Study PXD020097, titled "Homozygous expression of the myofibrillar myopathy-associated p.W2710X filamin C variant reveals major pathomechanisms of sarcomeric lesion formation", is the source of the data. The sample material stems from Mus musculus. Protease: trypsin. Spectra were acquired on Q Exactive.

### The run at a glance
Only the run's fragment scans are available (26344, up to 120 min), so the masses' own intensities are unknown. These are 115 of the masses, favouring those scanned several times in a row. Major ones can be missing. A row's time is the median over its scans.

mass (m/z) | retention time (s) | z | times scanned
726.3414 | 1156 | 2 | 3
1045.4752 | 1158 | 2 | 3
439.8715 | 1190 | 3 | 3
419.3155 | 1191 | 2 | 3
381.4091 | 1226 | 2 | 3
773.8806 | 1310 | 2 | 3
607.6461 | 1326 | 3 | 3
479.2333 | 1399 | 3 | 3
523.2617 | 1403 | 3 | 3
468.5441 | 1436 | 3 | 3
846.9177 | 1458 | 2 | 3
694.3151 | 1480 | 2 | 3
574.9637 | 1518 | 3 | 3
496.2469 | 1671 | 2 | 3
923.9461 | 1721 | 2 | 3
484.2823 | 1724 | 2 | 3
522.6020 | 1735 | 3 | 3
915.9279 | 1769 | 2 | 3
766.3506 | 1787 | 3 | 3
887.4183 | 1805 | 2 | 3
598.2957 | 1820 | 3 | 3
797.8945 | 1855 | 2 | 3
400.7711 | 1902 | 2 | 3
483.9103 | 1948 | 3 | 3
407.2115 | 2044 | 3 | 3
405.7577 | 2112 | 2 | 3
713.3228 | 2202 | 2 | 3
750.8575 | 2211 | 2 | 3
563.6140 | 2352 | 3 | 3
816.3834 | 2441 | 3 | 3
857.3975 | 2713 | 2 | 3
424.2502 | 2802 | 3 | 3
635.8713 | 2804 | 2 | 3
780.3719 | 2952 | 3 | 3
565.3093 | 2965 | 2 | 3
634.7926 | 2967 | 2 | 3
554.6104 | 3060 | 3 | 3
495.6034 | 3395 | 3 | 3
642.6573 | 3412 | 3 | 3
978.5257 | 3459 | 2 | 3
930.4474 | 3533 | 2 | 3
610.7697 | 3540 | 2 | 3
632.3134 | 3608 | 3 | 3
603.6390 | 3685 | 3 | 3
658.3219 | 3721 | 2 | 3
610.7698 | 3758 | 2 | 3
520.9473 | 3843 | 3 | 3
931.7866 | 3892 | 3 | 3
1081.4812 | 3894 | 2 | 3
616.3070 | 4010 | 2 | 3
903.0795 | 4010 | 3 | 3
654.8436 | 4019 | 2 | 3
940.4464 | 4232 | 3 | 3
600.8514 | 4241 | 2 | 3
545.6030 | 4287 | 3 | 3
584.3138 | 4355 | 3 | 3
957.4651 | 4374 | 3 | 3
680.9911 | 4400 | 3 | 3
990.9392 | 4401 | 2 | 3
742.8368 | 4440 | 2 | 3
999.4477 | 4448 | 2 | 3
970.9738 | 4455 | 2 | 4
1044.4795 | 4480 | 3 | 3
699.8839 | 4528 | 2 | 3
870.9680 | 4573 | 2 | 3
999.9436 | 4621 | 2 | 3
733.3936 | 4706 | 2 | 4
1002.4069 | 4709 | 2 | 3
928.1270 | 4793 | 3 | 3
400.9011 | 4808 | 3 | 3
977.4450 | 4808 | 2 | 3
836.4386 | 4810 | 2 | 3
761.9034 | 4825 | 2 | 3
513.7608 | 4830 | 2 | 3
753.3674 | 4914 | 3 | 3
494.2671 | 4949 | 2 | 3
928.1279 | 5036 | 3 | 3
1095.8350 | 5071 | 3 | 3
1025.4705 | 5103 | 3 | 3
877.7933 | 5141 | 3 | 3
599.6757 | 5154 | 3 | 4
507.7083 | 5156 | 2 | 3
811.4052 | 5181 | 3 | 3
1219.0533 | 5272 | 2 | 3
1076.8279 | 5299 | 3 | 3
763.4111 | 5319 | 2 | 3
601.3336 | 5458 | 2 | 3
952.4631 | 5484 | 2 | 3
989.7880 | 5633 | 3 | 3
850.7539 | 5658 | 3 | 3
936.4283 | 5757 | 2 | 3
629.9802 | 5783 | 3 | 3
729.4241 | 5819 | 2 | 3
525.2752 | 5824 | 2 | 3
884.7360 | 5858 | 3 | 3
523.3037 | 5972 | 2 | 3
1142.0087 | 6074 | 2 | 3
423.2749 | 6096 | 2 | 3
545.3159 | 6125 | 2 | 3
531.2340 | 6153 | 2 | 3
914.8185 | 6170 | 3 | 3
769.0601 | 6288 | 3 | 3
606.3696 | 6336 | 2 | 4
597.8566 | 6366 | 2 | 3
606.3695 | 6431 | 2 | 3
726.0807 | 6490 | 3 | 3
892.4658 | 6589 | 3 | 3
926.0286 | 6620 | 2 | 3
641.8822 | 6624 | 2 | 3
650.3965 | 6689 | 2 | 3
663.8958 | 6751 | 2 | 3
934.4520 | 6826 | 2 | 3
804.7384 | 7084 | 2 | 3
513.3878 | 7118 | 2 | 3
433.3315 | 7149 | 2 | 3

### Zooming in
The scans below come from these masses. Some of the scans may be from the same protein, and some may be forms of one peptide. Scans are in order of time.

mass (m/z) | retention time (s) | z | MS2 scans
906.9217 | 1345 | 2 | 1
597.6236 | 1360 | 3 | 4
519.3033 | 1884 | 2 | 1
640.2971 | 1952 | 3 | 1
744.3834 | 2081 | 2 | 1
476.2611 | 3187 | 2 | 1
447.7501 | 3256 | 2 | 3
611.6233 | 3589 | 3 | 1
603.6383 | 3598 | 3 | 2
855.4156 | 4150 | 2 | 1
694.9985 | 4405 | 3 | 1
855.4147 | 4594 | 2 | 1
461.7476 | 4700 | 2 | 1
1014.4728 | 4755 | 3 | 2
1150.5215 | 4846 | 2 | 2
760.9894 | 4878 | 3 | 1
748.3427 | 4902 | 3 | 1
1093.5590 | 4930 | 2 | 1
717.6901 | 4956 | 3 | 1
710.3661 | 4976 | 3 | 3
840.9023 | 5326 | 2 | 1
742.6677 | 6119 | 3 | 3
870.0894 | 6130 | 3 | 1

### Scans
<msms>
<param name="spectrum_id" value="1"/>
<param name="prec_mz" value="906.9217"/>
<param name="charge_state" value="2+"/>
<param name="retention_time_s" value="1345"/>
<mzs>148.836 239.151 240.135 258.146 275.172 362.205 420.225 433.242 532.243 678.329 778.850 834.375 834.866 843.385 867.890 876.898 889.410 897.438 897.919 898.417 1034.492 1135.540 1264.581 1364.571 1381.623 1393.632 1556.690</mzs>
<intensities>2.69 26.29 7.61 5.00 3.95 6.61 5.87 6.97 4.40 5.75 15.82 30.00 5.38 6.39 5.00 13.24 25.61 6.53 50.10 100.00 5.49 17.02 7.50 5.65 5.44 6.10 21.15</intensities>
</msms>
Assignments: b2-H2O 239.15, b2-NH3 240.14, y2-NH3 258.15, y2 275.17, y3 362.21, b3 420.23, y4 433.24, b4-NH3 532.24, y13 2+ 778.85, y14-NH3 2+ 834.38, y8 897.44, prec-H2O 2+ 897.92, prec-NH3 2+ 898.42, y9 1034.49, y10 1135.54, y11 1264.58, y12 1393.63, y13 1556.69
Putative peptide: QKYEETHAELEASQK with a sodium ion in place of a proton (+21.982 Da) (unlocalised)
How sure: 0.90
From: Myosin-2 (Myh2, G3UW82) (or a close relative)

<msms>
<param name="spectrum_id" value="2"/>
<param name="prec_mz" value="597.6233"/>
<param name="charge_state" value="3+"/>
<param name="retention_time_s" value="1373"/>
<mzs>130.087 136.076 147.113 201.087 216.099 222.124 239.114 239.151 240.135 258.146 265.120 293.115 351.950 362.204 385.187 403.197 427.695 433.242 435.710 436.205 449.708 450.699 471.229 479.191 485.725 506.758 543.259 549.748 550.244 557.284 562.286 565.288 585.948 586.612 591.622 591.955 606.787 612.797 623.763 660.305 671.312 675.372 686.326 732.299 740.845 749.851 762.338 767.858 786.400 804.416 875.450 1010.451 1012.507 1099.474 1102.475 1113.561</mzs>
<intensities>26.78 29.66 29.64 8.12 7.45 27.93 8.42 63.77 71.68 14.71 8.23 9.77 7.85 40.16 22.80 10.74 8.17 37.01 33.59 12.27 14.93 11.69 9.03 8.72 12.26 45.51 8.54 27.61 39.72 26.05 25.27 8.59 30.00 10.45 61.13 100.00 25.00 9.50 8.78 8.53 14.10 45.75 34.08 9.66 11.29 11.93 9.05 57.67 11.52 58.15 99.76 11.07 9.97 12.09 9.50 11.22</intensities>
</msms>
Against scan 1, the neutral mass is about 21.98 Da lighter. The peaks in common include that scan's y3 and y4. Shifted by that mass, divided by the ion's charge: that scan's y8 to 875.45, y9 to 1012.51, y10 to 1113.56, y13 2+ to 767.86.
Assignments: y1-NH3 130.09, imm. Y 136.08, y1 147.11, internal AE 201.09, internal SQ 216.10, internal TH 239.11, b2-H2O 239.15, b2-NH3 240.14, y2-NH3 258.15, internal YE-CO 265.12, internal YE 293.12, y3 362.20, b3-NH3 403.20, y4 433.24, b7-H2O 2+ 449.71, b8-NH3 2+ 485.73, y9 2+ 506.76, b9-H2O 2+ 549.75, b9-NH3 2+ 550.24, y10 2+ 557.28, y5 562.29, prec-H2O 3+ 591.62, prec-NH3 3+ 591.96, b10-NH3 2+ 606.79, y11-H2O 2+ 612.80, b5-H2O 660.31, b11-NH3 2+ 671.31, y6 675.37, y12 2+ 686.33, b13-H2O 2+ 749.85, b6-NH3 762.34, y13 2+ 767.86, y7-H2O 786.40, y7 804.42, y8 875.45, y9 1012.51, b9-NH3 1099.47, y10 1113.56
Putative peptide: QKYEETHAELEASQK
How sure: 0.99
From: Myosin-2 (Myh2, G3UW82) (or a close relative)

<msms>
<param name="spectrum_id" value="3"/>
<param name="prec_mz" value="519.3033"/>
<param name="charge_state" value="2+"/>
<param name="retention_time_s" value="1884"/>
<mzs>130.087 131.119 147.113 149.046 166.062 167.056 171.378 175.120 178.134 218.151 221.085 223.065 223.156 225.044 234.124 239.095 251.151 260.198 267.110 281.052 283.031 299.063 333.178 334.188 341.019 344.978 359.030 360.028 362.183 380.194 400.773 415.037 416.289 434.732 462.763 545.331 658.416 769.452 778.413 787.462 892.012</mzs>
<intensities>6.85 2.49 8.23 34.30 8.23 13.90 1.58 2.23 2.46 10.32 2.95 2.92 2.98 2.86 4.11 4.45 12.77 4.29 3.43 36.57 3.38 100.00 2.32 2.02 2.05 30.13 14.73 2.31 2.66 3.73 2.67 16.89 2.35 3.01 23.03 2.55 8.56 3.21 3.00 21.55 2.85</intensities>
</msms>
Assignments: y1-NH3 130.09, y1 147.11, a2 223.16, b2 251.15, y2 260.20, b3-H2O 362.18, b3 380.19, y3 416.29, y7 2+ 462.76, y4 545.33, y5 658.42, y6-H2O 769.45, b6 778.41, y6 787.46
Putative peptide: IHELEK(+27.99)IK
How sure: 0.90
From: Myosin-2 (Myh2, G3UW82) (or a close relative)

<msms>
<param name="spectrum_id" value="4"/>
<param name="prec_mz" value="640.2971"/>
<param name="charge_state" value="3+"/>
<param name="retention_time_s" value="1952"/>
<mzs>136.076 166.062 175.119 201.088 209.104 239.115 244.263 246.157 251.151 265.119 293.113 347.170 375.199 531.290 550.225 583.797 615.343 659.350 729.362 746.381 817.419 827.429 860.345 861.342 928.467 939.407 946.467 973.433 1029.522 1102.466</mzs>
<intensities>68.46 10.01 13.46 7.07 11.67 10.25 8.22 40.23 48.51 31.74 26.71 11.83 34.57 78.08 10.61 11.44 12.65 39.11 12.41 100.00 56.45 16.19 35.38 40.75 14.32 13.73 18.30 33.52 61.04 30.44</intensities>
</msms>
Assignments: imm. Y 136.08, y1 175.12, internal AE 201.09, internal HA 209.10, internal TH 239.12, y2 246.16, a2 265.12, b2 293.11, y3 375.20, y4 531.29, y5 659.35, y6-NH3 729.36, y6 746.38, y7 817.42, b7 860.35, y8 946.47, b8 973.43, b9 1102.47
Putative peptide: YEETHAELEASQK(+27.99)EAR
How sure: 0.90
From: Myosin-2 (Myh2, G3UW82)

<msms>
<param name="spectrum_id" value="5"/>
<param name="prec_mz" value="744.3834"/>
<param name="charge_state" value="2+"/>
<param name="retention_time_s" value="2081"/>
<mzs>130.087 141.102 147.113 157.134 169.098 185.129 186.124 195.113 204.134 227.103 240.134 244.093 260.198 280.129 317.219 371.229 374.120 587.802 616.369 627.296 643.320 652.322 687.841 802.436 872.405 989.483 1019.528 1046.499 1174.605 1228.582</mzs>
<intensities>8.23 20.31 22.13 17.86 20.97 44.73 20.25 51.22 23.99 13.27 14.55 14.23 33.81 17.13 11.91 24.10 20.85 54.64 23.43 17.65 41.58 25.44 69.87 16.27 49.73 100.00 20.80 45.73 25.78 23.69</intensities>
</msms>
Assignments: y1-NH3 130.09, y1 147.11, a2 157.13, b2 185.13, internal DQ 244.09, y2 260.20, y3-NH3 371.23, y9 2+ 587.80, y5 616.37, y10-H2O 2+ 643.32, y10 2+ 652.32, y11 2+ 687.84, y6 802.44, b7 872.41, y8 1046.50, y9 1174.61, b10 1228.58
Putative peptide: IAEKDEE(+57.02)IDQLK
How sure: 0.50
Competing matches: IAEK(+57.02)DEEIDQLK (0.10); IAEKDE(+57.02)EIDQLK (0.10); IAEKD(+57.02)EEIDQLK (0.05)
The doubt is over which residue is modified.
From: Myosin-2 (Myh2, G3UW82) (or a close relative), if the peptide is right

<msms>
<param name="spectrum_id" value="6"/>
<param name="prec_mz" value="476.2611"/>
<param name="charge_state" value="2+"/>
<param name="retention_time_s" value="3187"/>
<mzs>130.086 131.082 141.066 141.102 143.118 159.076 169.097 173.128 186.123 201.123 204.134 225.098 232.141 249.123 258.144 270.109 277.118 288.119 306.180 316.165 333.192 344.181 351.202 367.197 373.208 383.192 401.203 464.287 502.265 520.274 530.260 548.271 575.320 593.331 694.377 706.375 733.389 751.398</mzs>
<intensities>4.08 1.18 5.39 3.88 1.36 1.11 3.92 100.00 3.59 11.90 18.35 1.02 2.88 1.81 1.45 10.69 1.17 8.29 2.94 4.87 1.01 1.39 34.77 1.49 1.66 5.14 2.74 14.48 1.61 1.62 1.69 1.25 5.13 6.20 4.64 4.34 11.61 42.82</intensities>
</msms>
Assignments: no assignments
Putative peptide: unidentified

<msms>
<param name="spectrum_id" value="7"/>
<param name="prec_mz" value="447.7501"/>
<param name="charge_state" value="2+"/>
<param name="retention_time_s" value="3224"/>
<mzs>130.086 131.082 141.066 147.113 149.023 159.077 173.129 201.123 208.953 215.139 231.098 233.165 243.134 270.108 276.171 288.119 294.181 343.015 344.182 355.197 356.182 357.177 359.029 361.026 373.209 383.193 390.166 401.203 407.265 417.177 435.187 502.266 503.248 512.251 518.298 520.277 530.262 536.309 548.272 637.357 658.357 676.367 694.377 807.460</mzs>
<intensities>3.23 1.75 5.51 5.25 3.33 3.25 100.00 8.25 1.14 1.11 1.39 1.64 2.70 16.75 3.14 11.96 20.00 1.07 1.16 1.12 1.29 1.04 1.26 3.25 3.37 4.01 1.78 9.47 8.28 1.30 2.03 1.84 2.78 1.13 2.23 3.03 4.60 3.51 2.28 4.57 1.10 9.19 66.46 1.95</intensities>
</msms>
Assignments: y1-NH3 130.09, internal GT-CO 131.08, internal GT-H2O 141.07, y1 147.11, internal GT 159.08, a2 173.13, b2 201.12, internal EL-CO 215.14, internal TE 231.10, internal EL 243.13, internal GTE-H2O 270.11, y2-H2O 276.17, internal GTE 288.12, y2 294.18, internal TEL 344.18, internal LGTE 401.20, y3 407.27, y4-H2O 518.30, y4 536.31, y5 637.36, y6-H2O 676.37, y6 694.38, y7 807.46
Putative peptide: SLGTELFK
How sure: 0.99
From: Myosin-2 (Myh2, G3UW82)

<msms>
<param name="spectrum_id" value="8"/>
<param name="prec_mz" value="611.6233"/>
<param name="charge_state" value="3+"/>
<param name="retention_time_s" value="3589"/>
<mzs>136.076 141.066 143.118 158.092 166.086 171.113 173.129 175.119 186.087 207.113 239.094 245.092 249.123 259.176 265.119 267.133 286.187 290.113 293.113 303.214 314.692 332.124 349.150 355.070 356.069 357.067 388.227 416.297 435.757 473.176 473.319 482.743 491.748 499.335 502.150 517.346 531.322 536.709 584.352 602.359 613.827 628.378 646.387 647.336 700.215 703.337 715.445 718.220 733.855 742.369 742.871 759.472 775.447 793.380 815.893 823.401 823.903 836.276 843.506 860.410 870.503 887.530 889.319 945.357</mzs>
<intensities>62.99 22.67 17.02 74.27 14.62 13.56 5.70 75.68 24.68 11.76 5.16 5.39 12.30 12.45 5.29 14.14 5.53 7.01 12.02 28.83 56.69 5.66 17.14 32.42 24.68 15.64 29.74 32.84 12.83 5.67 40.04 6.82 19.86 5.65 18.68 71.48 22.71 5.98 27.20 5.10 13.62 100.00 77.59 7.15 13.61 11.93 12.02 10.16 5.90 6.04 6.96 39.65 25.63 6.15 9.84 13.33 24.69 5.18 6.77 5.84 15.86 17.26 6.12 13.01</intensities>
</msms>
Assignments: no assignments
Putative peptide: no confident match

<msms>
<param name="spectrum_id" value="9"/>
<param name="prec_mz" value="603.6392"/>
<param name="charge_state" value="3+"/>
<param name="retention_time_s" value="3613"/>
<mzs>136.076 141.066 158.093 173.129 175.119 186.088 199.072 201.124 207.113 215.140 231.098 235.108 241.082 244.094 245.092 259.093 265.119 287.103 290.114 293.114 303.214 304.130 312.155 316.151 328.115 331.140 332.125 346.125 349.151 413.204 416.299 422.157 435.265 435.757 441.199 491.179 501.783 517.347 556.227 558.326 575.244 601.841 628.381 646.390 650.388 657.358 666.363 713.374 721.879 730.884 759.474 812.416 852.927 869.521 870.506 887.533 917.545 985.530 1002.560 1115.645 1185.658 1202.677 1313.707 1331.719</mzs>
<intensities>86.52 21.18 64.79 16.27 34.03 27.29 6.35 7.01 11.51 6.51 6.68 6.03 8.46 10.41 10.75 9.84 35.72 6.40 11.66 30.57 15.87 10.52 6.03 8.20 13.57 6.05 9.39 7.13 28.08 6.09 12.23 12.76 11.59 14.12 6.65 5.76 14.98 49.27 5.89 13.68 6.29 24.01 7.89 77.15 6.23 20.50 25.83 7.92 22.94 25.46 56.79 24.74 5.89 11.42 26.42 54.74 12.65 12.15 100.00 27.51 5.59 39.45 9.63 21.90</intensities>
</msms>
Assignments: imm. Y 136.08, a2 158.09, internal SL-CO 173.13, y1 175.12, b2 186.09, internal SL 201.12, internal AY-CO 207.11, internal TL 215.14, internal ET 231.10, internal AY 235.11, internal EE-H2O 241.08, internal DQ 244.09, internal EE 259.09, internal YE-CO 265.12, internal YE 293.11, y2 303.21, internal SLD 316.15, internal EES-H2O 328.12, b3-H2O 331.14, b3-NH3 332.13, internal EES 346.13, b3 349.15, y3 416.30, internal YEE 422.16, y7-H2O 2+ 435.27, y7-NH3 2+ 435.76, y8 2+ 501.78, y4 517.35, y9 2+ 558.33, y10 2+ 601.84, y5-H2O 628.38, y5 646.39, y11-H2O 2+ 657.36, y11 2+ 666.36, y12-H2O 2+ 721.88, y12 2+ 730.88, y6 759.47, y13 2+ 812.42, y7-H2O 869.52, y7-NH3 870.51, y7 887.53, y8-NH3 985.53, y8 1002.56, y9 1115.65, y10-NH3 1185.66, y10 1202.68, y11-H2O 1313.71, y11 1331.72
Putative peptide: NAYEESLDQLETLKR
How sure: 0.99
From: Myosin-2 (Myh2, G3UW82) (or a close relative)

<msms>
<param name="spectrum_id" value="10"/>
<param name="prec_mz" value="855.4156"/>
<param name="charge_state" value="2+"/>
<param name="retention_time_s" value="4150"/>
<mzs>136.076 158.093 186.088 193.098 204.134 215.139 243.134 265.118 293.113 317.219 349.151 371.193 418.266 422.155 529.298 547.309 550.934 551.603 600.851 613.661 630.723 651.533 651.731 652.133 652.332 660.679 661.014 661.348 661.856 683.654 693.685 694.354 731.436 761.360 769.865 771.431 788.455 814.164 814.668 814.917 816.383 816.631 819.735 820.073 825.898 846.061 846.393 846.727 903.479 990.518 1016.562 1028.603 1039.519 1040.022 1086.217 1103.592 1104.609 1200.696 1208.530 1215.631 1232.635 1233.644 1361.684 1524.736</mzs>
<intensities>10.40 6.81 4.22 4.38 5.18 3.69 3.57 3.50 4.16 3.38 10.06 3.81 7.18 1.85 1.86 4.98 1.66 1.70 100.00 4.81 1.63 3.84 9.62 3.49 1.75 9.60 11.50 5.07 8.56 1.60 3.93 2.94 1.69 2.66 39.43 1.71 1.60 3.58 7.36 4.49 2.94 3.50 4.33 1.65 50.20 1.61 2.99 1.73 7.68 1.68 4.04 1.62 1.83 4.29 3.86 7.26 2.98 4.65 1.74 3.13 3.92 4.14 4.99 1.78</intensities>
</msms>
Assignments: no assignments
Putative peptide: unassigned

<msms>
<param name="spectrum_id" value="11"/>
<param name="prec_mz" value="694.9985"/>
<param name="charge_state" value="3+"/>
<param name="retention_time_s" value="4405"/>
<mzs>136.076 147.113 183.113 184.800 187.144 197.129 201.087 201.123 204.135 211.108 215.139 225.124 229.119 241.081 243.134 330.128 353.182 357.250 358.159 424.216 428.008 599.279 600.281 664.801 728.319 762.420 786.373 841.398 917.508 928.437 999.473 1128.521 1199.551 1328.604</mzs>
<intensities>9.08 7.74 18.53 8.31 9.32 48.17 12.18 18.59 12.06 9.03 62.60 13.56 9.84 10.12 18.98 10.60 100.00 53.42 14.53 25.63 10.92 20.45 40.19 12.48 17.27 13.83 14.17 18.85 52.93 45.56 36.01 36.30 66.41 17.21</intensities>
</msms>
Assignments: y1 147.11, internal SL-H2O 183.11, internal EA 201.09, internal SL 201.12, y2 204.14, a2 215.14, b2-H2O 225.12, b2 243.13, internal EEA 330.13, b3-H2O 353.18, b4-H2O 424.22, y5 599.28, y11 2+ 600.28, y12 2+ 664.80, y6 728.32, y7 841.40, y8 928.44, y9 999.47, y10 1128.52, y11 1199.55, y12 1328.60
Putative peptide: ELQAALEEAEASLEHEEGK
How sure: 0.50
Competing matches: EIQAALEEAEASLEHEEGK (0.50)
These differ only by I and L, which have the same mass.
From: Myosin-2 (Myh2, G3UW82) (or a close relative)

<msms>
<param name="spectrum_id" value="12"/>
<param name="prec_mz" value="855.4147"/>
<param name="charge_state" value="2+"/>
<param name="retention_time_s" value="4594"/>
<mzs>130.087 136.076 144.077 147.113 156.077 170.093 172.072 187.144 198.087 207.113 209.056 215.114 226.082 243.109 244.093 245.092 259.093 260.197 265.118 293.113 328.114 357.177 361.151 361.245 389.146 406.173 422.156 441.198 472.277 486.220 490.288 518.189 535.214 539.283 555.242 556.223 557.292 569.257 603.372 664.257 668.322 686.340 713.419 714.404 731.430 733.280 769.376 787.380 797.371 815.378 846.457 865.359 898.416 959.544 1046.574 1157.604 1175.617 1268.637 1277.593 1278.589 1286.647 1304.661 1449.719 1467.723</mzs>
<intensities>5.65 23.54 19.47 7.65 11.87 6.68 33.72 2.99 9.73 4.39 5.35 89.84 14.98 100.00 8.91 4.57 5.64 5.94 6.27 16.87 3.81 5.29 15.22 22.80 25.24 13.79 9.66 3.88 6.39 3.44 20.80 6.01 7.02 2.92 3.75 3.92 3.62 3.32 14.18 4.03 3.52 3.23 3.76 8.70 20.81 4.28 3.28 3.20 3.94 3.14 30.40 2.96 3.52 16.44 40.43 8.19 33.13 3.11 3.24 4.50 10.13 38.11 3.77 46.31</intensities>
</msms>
Assignments: y1-NH3 130.09, imm. Y 136.08, a1 144.08, y1 147.11, b1 172.07, a2 215.11, b2-NH3 226.08, b2 243.11, internal DQ 244.09, internal EE 259.09, y2 260.20, internal YE-CO 265.12, internal YE 293.11, internal LDQ 357.18, y3 361.25, b3-NH3 389.15, b3 406.17, internal YEE 422.16, y4-H2O 472.28, internal DQLE 486.22, y4 490.29, b4-NH3 518.19, b4 535.21, y5 603.37, b5 664.26, y6-H2O 713.42, y6-NH3 714.40, y6 731.43, b6-H2O 733.28, y7 846.46, y8 959.54, y9 1046.57, y10-H2O 1157.60, y10 1175.62, y11-H2O 1286.65, y11 1304.66, y12-H2O 1449.72, y12 1467.72
Putative peptide: (+57.02)-NAYEESLDQLETLK
How sure: 0.75
From: Myosin-2 (Myh2, G3UW82) (or a close relative), if the peptide is right

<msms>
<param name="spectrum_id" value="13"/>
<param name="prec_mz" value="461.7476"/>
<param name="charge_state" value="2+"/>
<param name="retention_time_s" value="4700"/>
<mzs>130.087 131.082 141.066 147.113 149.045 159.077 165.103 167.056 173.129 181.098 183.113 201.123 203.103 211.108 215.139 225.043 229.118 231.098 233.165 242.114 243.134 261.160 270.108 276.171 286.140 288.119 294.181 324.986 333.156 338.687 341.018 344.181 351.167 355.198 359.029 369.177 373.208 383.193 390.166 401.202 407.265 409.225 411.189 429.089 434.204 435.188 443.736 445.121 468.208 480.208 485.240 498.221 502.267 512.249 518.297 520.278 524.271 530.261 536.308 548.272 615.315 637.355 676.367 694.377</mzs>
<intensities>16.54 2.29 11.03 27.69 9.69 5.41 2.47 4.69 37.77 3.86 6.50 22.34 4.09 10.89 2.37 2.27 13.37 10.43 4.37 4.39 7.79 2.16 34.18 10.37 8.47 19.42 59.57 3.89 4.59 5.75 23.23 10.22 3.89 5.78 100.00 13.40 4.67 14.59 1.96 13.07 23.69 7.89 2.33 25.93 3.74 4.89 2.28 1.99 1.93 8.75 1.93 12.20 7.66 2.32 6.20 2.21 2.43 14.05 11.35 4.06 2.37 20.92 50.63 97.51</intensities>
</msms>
Relative to scan 7, this peptide measures about 28.00 Da heavier. Shared peaks include that scan's y1, y2, y3, y4, y5 and y6. Moved by the same mass: scan 7's b2 to 229.12.
Assignments: y1-NH3 130.09, internal GT-CO 131.08, internal GT-H2O 141.07, y1 147.11, internal GT 159.08, a2 201.12, internal TE-CO 203.10, b2-H2O 211.11, internal EL-CO 215.14, b2 229.12, internal TE 231.10, internal LF-CO 233.17, internal EL 243.13, internal LF 261.16, internal GTE-H2O 270.11, y2-H2O 276.17, b3 286.14, internal GTE 288.12, y2 294.18, y6-H2O 2+ 338.69, internal TEL 344.18, b4-H2O 369.18, internal LGTE 401.20, y3 407.27, b5-H2O 498.22, y4-H2O 518.30, y4 536.31, y5 637.36, y6-H2O 676.37, y6 694.38
Putative peptide: (+27.99)-SLGTELFK
How sure: 0.85
From: Myosin-2 (Myh2, G3UW82)

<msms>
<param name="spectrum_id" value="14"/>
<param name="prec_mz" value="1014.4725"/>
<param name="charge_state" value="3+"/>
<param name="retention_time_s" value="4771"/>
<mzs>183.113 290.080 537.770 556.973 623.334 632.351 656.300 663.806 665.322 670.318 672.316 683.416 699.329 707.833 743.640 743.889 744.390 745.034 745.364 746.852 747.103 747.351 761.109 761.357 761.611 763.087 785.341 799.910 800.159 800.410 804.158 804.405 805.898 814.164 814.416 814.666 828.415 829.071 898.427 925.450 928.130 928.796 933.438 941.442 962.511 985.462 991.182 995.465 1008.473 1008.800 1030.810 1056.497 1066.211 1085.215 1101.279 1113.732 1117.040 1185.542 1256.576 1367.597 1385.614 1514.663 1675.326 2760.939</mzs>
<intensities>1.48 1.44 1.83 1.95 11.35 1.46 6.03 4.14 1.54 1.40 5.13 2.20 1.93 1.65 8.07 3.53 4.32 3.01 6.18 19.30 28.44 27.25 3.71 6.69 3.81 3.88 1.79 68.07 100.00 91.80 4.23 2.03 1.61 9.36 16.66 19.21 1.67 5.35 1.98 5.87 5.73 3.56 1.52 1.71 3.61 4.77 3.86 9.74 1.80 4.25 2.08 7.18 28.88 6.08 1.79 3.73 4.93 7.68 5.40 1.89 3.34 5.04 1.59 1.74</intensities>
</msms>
Assignments: y5 656.30, b11-NH3 2+ 663.81, b11 2+ 672.32, b12-NH3 2+ 699.33, b12 2+ 707.83, y6 785.34, y7 898.43, y8 985.46, prec-H2O 3+ 1008.47, prec-NH3 3+ 1008.80, y9 1056.50, y10 1185.54, y11 1256.58, y12-H2O 1367.60, y12 1385.61, y13 1514.66
Putative peptide: QVEQEKC(+57.02)ELQAALEEAEASLEH(+57.02)EEGK
How sure: 0.15
Competing matches: QVEQEKC(+57.02)EIQAALEEAEASLEH(+57.02)EEGK (0.15)
These differ only by I and L, which have the same mass.
From: Myosin-2 (Myh2, G3UW82) (or a close relative), if the peptide is right

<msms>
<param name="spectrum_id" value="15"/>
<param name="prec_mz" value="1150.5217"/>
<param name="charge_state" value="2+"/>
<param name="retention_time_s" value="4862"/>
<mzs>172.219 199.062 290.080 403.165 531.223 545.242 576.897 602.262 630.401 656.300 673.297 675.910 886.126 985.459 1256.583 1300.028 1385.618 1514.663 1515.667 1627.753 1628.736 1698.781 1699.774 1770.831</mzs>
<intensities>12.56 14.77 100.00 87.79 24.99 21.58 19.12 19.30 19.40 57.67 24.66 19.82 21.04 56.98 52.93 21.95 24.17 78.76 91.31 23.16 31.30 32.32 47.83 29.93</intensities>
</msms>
Assignments: b2 290.08, b3 403.17, b4 531.22, b5 602.26, y5 656.30, b6 673.30, y8 985.46, y11 1256.58, y12 1385.62, y13 1514.66, y13 M+1 1515.67, y14 1627.75, y15 1698.78, y15 M+1 1699.77
Putative peptide: C(+57.02)ELQAALEEAEASLEH(+57.02)EEGK
How sure: 0.30
Competing matches: C(+57.02)EIQAALEEAEASLEH(+57.02)EEGK (0.30); C(+57.02)ELQAALEEAEASLEHEE(+57.02)GK (0.05); C(+57.02)ELQAALEEAEASLEHE(+57.02)EGK (0.05)
From: Myosin-2 (Myh2, G3UW82) (or a close relative), if the peptide is right

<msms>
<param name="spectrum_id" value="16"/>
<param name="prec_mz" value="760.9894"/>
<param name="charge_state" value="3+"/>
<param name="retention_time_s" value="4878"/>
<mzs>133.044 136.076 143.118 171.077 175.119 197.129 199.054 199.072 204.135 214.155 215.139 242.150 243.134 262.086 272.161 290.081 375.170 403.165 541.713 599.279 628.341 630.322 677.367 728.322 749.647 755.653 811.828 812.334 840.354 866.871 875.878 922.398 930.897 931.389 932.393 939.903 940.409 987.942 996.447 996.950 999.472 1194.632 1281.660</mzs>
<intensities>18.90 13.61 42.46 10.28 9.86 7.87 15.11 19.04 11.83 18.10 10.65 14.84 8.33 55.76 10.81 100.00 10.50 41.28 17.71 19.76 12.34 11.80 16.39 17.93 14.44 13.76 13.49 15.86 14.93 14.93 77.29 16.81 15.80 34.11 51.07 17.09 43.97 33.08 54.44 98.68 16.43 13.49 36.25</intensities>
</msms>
Assignments: a1 133.04, y2 204.14, internal LQ-CO 214.16, internal EL-CO 215.14, internal LQ 242.15, internal EL 243.13, a2 262.09, internal ASL 272.16, b2 290.08, a3 375.17, b3 403.17, y5 599.28, y6 728.32, y15 2+ 840.35, y16-H2O 2+ 866.87, y16 2+ 875.88, y17-H2O 2+ 930.90, y17-NH3 2+ 931.39, y17 2+ 939.90, y18-NH3 2+ 987.94, y18 2+ 996.45, y18 2+ M+1 996.95, y9 999.47
Putative peptide: C(+57.02)ELQAALEEAEASLEHEEGK with a calcium ion in place of two protons (+37.947 Da); the site is not settled
How sure: 0.20
Competing matches: C(+57.02)EIQAALEEAEASLEHEEGK and a calcium ion in place of two protons (+37.947 Da), position not fixed by the fragments (0.20)
These differ only by I and L, which have the same mass.
From: Myosin-2 (Myh2, G3UW82) (or a close relative), if the peptide is right

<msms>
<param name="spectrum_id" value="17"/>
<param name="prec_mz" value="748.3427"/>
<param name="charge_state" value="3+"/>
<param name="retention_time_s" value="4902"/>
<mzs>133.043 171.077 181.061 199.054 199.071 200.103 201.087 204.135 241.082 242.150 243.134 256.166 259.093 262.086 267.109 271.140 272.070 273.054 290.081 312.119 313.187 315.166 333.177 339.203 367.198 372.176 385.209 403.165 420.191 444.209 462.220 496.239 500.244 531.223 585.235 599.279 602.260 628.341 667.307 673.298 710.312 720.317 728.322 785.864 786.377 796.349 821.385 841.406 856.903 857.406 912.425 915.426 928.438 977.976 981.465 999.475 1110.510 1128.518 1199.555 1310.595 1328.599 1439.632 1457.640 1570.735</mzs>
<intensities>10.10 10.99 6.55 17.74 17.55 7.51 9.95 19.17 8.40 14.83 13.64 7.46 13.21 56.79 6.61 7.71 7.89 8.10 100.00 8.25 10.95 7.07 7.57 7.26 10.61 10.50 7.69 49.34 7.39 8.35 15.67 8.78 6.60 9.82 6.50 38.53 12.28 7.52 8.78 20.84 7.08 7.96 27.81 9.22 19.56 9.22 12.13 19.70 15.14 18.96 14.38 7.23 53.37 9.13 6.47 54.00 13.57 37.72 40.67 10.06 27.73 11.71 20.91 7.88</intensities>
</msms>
Assignments: a1 133.04, internal QA 200.10, internal EA 201.09, y2 204.14, internal EE-H2O 241.08, internal LQ 242.15, internal EL 243.13, internal AAL 256.17, internal EE 259.09, a2 262.09, internal EH 267.11, internal QAA 271.14, b2-H2O 272.07, b2 290.08, internal LQA 313.19, y3-H2O 315.17, y3 333.18, internal LEE 372.18, internal AALE 385.21, b3 403.17, y4-H2O 444.21, y4 462.22, y9 2+ 500.24, b4 531.22, b5-NH3 585.24, y5 599.28, b5 602.26, b6 673.30, y6-H2O 710.31, y13-H2O 2+ 720.32, y6 728.32, y14 2+ 785.86, b7 786.38, y15 2+ 821.39, y7 841.41, y16 2+ 856.90, y16 2+ M+1 857.41, y17-NH3 2+ 912.43, b8 915.43, y8 928.44, y9-H2O 981.47, y9 999.48, y10-H2O 1110.51, y10 1128.52, y11 1199.56, y12-H2O 1310.60, y12 1328.60, y13-H2O 1439.63, y13 1457.64, y14 1570.74
Putative peptide: C(+57.02)ELQAALEEAEASLEHEEGK
How sure: 0.50
Competing matches: C(+57.02)EIQAALEEAEASLEHEEGK (0.50)
These differ only by I and L, which have the same mass.
From: Myosin-2 (Myh2, G3UW82) (or a close relative)

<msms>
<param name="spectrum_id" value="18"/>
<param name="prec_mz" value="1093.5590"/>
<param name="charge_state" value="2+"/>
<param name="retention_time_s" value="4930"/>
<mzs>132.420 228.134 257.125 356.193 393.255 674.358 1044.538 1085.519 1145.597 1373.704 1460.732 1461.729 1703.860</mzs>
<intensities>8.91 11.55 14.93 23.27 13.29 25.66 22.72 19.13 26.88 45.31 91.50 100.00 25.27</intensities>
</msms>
Assignments: b2 228.13, internal QQ 257.13, b3 356.19, y6 674.36, y9 1044.54, y10 1145.60, y12 1373.70, y13 1460.73, y13 M+1 1461.73
Putative peptide: NLQQEISDLTEQIAEGGK(+57.02)R
How sure: 0.20
Competing matches: NLQQEISDLTEQIAE(+57.02)GGKR (0.20)
The doubt is over which residue is modified.
From: Myosin-2 (Myh2, G3UW82) (or a close relative), if the peptide is right

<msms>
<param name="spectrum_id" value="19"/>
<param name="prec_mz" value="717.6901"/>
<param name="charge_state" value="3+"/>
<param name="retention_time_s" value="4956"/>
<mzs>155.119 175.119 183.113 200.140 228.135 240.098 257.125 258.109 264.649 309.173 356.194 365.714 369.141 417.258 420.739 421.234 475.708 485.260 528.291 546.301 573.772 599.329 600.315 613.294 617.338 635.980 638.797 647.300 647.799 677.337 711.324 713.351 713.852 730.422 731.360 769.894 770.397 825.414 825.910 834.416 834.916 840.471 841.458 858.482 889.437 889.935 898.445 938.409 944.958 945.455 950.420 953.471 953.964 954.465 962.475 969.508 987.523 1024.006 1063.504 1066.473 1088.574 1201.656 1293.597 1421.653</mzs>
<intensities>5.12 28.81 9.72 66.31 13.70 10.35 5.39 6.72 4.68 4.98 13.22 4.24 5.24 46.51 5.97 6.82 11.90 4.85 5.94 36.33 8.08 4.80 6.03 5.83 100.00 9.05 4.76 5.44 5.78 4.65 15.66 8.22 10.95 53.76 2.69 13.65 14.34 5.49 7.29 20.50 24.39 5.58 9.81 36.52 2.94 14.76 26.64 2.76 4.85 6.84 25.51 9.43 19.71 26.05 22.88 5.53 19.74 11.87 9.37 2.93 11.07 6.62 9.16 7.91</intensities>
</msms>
Assignments: y1 175.12, a2 200.14, b2 228.14, internal QE-H2O 240.10, internal QQ 257.13, internal QE 258.11, y5-H2O 2+ 264.65, y6 2+ 309.17, b3 356.19, y7 2+ 365.71, y4 417.26, y8-H2O 2+ 420.74, y8-NH3 2+ 421.23, y9-H2O 2+ 485.26, y5-H2O 528.29, y5 546.30, y6-H2O 599.33, y6-NH3 600.32, b5 613.29, y6 617.34, y13 2+ 713.35, y13 2+ M+1 713.85, y7 730.42, y14 2+ 769.89, y14 2+ M+1 770.40, y15-H2O 2+ 825.41, y15-NH3 2+ 825.91, y15 2+ 834.42, y15 2+ M+1 834.92, y8-H2O 840.47, y8-NH3 841.46, y8 858.48, y16-H2O 2+ 889.44, y16-NH3 2+ 889.94, y16 2+ 898.45, b8 950.42, y17-H2O 2+ 953.47, y17-NH3 2+ 953.96, y17-NH3 2+ M+1 954.47, y17 2+ 962.48, y9-H2O 969.51, y9 987.52, b9 1063.50, y10 1088.57, y11 1201.66, b11 1293.60, b12 1421.65
Putative peptide: NLQQEISDLTEQIAEGGKR with a sodium ion in place of a proton (+21.982 Da); the site is not settled
How sure: 0.90
From: Myosin-2 (Myh2, G3UW82) (or a close relative)

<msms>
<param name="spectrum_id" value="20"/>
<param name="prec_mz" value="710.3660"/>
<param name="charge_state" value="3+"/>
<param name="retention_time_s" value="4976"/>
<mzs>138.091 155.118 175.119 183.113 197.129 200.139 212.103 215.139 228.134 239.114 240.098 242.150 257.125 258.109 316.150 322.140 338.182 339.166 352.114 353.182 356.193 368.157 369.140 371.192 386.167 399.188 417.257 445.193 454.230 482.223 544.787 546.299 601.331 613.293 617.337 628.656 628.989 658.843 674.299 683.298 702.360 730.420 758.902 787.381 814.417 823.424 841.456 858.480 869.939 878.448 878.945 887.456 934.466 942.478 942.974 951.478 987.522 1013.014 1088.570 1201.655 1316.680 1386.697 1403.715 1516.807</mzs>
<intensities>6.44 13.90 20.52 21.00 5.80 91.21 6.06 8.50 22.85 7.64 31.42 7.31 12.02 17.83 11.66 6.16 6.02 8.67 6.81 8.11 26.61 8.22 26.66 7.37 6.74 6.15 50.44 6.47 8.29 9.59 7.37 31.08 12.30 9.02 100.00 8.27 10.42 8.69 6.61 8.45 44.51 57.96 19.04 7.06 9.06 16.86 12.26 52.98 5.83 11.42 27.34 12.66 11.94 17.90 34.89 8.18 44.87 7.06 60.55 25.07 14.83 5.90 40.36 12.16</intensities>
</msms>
Compared with scan 19, the neutral mass is about 21.97 Da lighter. Recurring here: that scan's y4, y5, y6, y7, y8, y9, y10 and y11. Moved by the same mass, divided by the ion's charge: that scan's y13 2+ to 702.36, y14 2+ to 758.90, y15 2+ to 823.42, y16 2+ to 887.46, y17 2+ to 951.48.
Assignments: y1 175.12, internal LT-H2O 197.13, a2 200.14, internal LT 215.14, b2 228.13, internal QE-H2O 240.10, internal LQ 242.15, internal QQ 257.13, internal QE 258.11, internal ISD 316.15, b3-H2O 338.18, b3-NH3 339.17, internal QEI-H2O 353.18, b3 356.19, internal QQE-H2O 368.16, internal QEI 371.19, internal QQE 386.17, y4 417.26, internal EISD 445.19, y10 2+ 544.79, y5 546.30, y11 2+ 601.33, b5 613.29, y6 617.34, y12 2+ 658.84, y13 2+ 702.36, y7 730.42, y14 2+ 758.90, y15-H2O 2+ 814.42, y15 2+ 823.42, y8-NH3 841.46, y8 858.48, y16-H2O 2+ 878.45, y16-NH3 2+ 878.95, y16 2+ 887.46, y17-H2O 2+ 942.48, y17-NH3 2+ 942.97, y17 2+ 951.48, y9 987.52, y10 1088.57, y11 1201.66, y12 1316.68, y13-NH3 1386.70, y13 1403.72, y14 1516.81
Putative peptide: NLQQEISDLTEQIAEGGKR
How sure: 0.99
From: Myosin-2 (Myh2, G3UW82) (or a close relative)

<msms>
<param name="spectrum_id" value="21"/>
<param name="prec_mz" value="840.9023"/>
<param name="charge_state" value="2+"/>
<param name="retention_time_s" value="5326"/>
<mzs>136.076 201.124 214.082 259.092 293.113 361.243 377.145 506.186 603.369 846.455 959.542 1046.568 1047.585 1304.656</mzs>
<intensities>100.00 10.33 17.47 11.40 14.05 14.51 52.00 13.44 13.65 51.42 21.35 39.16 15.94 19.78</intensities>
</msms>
Assignments: imm. Y 136.08, internal SL 201.12, b2 214.08, internal EE 259.09, internal YE 293.11, y3 361.24, b3 377.15, b4 506.19, y5 603.37, y7 846.46, y8 959.54, y9 1046.57, y11 1304.66
Putative peptide: (+27.99)-NAYEESLDQLETLK
How sure: 0.90
From: Myosin-2 (Myh2, G3UW82) (or a close relative)

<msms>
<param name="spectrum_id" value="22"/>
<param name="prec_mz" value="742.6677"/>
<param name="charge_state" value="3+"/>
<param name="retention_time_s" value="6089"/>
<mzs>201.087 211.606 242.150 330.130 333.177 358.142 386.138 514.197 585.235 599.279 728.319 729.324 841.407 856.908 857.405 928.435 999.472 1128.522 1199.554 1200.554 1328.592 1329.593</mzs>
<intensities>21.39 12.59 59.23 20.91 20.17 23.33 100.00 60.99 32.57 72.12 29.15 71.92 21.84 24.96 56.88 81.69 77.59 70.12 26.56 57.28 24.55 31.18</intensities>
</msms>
Assignments: internal EA 201.09, internal LQ 242.15, internal EEA 330.13, y3 333.18, a3 358.14, b3 386.14, b4 514.20, b5 585.24, y5 599.28, y6 728.32, y13 2+ 729.32, y7 841.41, y16 2+ 856.91, y8 928.44, y9 999.47, y10 1128.52, y11 1199.55, y12 1328.59, y12 M+1 1329.59
Putative peptide: C(+39.99)ELQAALEEAEASLEHEEGK
How sure: 0.35
Competing matches: C(+39.99)EIQAALEEAEASLEHEEGK (0.35)
These differ only by I and L, which have the same mass.
From: Myosin-2 (Myh2, G3UW82) (or a close relative), if the peptide is right

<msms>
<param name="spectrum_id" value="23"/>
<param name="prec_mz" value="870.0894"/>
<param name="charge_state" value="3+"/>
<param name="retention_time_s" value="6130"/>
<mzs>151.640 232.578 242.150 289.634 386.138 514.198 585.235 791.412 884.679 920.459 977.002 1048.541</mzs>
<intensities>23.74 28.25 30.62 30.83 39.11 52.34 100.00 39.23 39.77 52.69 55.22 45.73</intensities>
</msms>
Assignments: internal LQ 242.15, b3 386.14, b4 514.20, b5 585.24, y14 2+ 791.41, y16 2+ 920.46, y17 2+ 977.00
Putative peptide: C(+39.99)ELQAALEEAEASLEHEEGKILR
How sure: 0.20
Competing matches: C(+39.99)EIQAALEEAEASLEHEEGKILR (0.20)
These differ only by I and L, which have the same mass.
From: Myosin-2 (Myh2, G3UW82) (or a close relative), if the peptide is right

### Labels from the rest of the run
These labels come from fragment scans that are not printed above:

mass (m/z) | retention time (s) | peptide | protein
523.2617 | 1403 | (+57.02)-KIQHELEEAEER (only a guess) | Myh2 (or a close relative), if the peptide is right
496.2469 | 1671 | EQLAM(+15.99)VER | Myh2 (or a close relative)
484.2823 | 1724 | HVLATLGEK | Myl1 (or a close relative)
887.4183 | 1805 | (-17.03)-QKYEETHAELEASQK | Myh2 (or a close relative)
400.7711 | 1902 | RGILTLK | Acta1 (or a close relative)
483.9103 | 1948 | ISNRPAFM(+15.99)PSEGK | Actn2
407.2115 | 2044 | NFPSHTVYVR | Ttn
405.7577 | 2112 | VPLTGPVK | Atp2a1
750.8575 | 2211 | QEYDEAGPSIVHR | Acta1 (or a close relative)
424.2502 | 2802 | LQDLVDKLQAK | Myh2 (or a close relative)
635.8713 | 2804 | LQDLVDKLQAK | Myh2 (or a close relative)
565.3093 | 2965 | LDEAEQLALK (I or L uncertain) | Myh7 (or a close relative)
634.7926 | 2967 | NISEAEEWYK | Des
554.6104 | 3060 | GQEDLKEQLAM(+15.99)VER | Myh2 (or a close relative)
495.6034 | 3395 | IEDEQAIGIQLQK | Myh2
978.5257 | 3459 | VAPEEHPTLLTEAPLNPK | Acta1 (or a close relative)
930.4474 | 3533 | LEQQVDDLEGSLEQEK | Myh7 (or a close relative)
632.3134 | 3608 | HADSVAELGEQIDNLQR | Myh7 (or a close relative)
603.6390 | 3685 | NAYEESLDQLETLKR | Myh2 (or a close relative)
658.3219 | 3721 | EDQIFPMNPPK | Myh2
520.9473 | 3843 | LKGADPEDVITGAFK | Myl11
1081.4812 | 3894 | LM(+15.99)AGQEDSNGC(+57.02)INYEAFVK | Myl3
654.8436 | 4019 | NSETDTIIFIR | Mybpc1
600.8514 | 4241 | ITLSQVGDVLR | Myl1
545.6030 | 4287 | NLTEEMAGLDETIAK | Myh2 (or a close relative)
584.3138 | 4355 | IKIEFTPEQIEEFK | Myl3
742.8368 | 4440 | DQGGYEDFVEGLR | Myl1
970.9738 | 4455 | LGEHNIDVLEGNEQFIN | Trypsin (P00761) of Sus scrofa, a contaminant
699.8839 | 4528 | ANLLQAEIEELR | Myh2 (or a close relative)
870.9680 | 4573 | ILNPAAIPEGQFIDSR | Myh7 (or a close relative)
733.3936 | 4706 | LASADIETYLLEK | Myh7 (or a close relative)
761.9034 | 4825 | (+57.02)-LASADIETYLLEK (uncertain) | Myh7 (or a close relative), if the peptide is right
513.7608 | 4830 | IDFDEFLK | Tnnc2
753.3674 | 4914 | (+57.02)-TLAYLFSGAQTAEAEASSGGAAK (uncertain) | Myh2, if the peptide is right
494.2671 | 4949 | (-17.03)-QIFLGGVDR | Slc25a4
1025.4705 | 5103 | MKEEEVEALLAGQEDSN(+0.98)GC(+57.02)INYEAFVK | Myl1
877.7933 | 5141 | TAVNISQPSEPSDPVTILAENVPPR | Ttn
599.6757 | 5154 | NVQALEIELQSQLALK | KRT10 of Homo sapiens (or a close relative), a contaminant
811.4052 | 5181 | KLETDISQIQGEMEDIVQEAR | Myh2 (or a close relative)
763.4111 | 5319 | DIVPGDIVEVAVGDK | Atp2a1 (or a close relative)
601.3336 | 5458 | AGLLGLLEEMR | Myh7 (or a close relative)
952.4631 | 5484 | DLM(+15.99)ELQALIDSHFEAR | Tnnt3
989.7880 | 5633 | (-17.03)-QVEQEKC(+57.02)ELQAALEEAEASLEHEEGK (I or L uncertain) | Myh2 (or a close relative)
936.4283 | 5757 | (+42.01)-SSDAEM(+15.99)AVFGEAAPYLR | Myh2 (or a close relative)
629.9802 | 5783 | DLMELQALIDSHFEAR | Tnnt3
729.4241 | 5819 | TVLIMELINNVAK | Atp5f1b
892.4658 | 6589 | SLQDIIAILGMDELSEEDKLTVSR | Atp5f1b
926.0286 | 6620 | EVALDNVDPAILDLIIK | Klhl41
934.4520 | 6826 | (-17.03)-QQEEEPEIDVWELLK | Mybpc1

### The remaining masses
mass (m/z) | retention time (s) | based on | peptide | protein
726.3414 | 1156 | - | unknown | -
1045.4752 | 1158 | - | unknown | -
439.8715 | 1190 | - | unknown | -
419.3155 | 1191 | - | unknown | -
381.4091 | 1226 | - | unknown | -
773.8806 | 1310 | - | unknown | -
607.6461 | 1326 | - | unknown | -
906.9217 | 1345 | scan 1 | QKYEETHAELEASQK plus a sodium ion in place of a proton (+21.982 Da), site not determined | Myh2 (or a close relative)
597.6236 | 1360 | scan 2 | QKYEETHAELEASQK | Myh2 (or a close relative)
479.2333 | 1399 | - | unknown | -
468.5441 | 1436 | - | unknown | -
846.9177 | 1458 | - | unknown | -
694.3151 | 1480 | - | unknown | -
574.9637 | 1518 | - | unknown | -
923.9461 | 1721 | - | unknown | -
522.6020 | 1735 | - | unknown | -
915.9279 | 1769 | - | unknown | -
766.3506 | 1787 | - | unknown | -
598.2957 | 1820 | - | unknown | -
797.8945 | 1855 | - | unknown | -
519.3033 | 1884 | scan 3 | IHELEK(+27.99)IK | Myh2 (or a close relative)
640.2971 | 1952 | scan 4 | YEETHAELEASQK(+27.99)EAR | Myh2
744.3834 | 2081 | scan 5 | IAEKDEE(+57.02)IDQLK (only a guess) | Myh2 (or a close relative), if the peptide is right
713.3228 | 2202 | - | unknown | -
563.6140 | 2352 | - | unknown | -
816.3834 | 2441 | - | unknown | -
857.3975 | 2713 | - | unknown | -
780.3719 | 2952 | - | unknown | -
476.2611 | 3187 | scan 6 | unknown | -
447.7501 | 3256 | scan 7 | SLGTELFK | Myh2
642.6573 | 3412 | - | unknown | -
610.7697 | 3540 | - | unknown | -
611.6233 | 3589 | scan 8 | unknown | -
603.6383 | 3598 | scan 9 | NAYEESLDQLETLKR | Myh2 (or a close relative)
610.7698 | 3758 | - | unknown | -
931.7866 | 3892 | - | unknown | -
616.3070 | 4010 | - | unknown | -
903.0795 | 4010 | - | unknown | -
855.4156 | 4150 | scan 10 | unknown | -
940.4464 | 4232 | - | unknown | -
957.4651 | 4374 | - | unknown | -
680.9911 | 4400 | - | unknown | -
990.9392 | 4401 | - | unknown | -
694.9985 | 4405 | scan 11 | ELQAALEEAEASLEHEEGK (I or L uncertain) | Myh2 (or a close relative)
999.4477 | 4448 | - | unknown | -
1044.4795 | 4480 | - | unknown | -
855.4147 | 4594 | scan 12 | (+57.02)-NAYEESLDQLETLK (uncertain) | Myh2 (or a close relative), if the peptide is right
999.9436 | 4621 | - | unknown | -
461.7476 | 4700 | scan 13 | (+27.99)-SLGTELFK | Myh2
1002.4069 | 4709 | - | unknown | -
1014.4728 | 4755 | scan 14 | QVEQEKC(+57.02)ELQAALEEAEASLEH(+57.02)EEGK (only a guess) | Myh2 (or a close relative), if the peptide is right
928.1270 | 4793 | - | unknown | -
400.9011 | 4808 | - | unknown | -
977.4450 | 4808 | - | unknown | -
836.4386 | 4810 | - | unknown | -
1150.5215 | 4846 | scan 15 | C(+57.02)ELQAALEEAEASLEH(+57.02)EEGK (only a guess) | Myh2 (or a close relative), if the peptide is right
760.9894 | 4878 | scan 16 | C(+57.02)ELQAALEEAEASLEHEEGK and a calcium ion in place of two protons (+37.947 Da), position not fixed by the fragments (only a guess) | Myh2 (or a close relative), if the peptide is right
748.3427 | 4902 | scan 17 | C(+57.02)ELQAALEEAEASLEHEEGK (I or L uncertain) | Myh2 (or a close relative)
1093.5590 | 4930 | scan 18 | NLQQEISDLTEQIAEGGK(+57.02)R (only a guess) | Myh2 (or a close relative), if the peptide is right
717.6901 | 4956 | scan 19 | NLQQEISDLTEQIAEGGKR, carrying a sodium ion in place of a proton (+21.982 Da) at an undetermined site | Myh2 (or a close relative)
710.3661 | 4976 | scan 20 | NLQQEISDLTEQIAEGGKR | Myh2 (or a close relative)
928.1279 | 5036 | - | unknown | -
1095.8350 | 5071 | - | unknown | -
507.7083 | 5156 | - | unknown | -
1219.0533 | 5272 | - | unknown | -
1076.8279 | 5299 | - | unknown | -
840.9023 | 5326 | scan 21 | (+27.99)-NAYEESLDQLETLK | Myh2 (or a close relative)
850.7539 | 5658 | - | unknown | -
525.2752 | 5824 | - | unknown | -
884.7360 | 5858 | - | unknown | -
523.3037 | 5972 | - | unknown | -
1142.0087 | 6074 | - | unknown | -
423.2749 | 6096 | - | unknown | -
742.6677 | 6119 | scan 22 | C(+39.99)ELQAALEEAEASLEHEEGK (only a guess) | Myh2 (or a close relative), if the peptide is right
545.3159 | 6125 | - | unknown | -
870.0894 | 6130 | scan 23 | C(+39.99)ELQAALEEAEASLEHEEGKILR (only a guess) | Myh2 (or a close relative), if the peptide is right
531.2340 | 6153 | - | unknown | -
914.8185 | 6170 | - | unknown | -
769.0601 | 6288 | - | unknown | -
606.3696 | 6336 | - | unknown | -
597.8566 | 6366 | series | likely an ethoxylated polymer, in a series with steps of C2H4O | -
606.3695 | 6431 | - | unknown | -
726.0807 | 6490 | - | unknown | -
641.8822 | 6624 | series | likely an ethoxylated polymer, in a series with steps of C2H4O | -
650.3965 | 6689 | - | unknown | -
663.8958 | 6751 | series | likely an ethoxylated polymer, in a series with steps of C2H4O | -
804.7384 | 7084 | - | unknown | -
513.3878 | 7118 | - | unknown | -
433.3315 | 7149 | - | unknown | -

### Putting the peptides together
- Scans 1, 2, 3, 4, 7, 9, 11, 13, 17, 19, 20 and 21: 9 peptides of Myosin-2 (Myh2, G3UW82). These scans cover residues 1465-1490, 1493-1507, 1511-1537 and 1545-1564 of its 1942 residues. 7 of the peptides could also come from a close relative. Scans 5, 12, 14, 15, 16, 18, 22 and 23 may belong here too.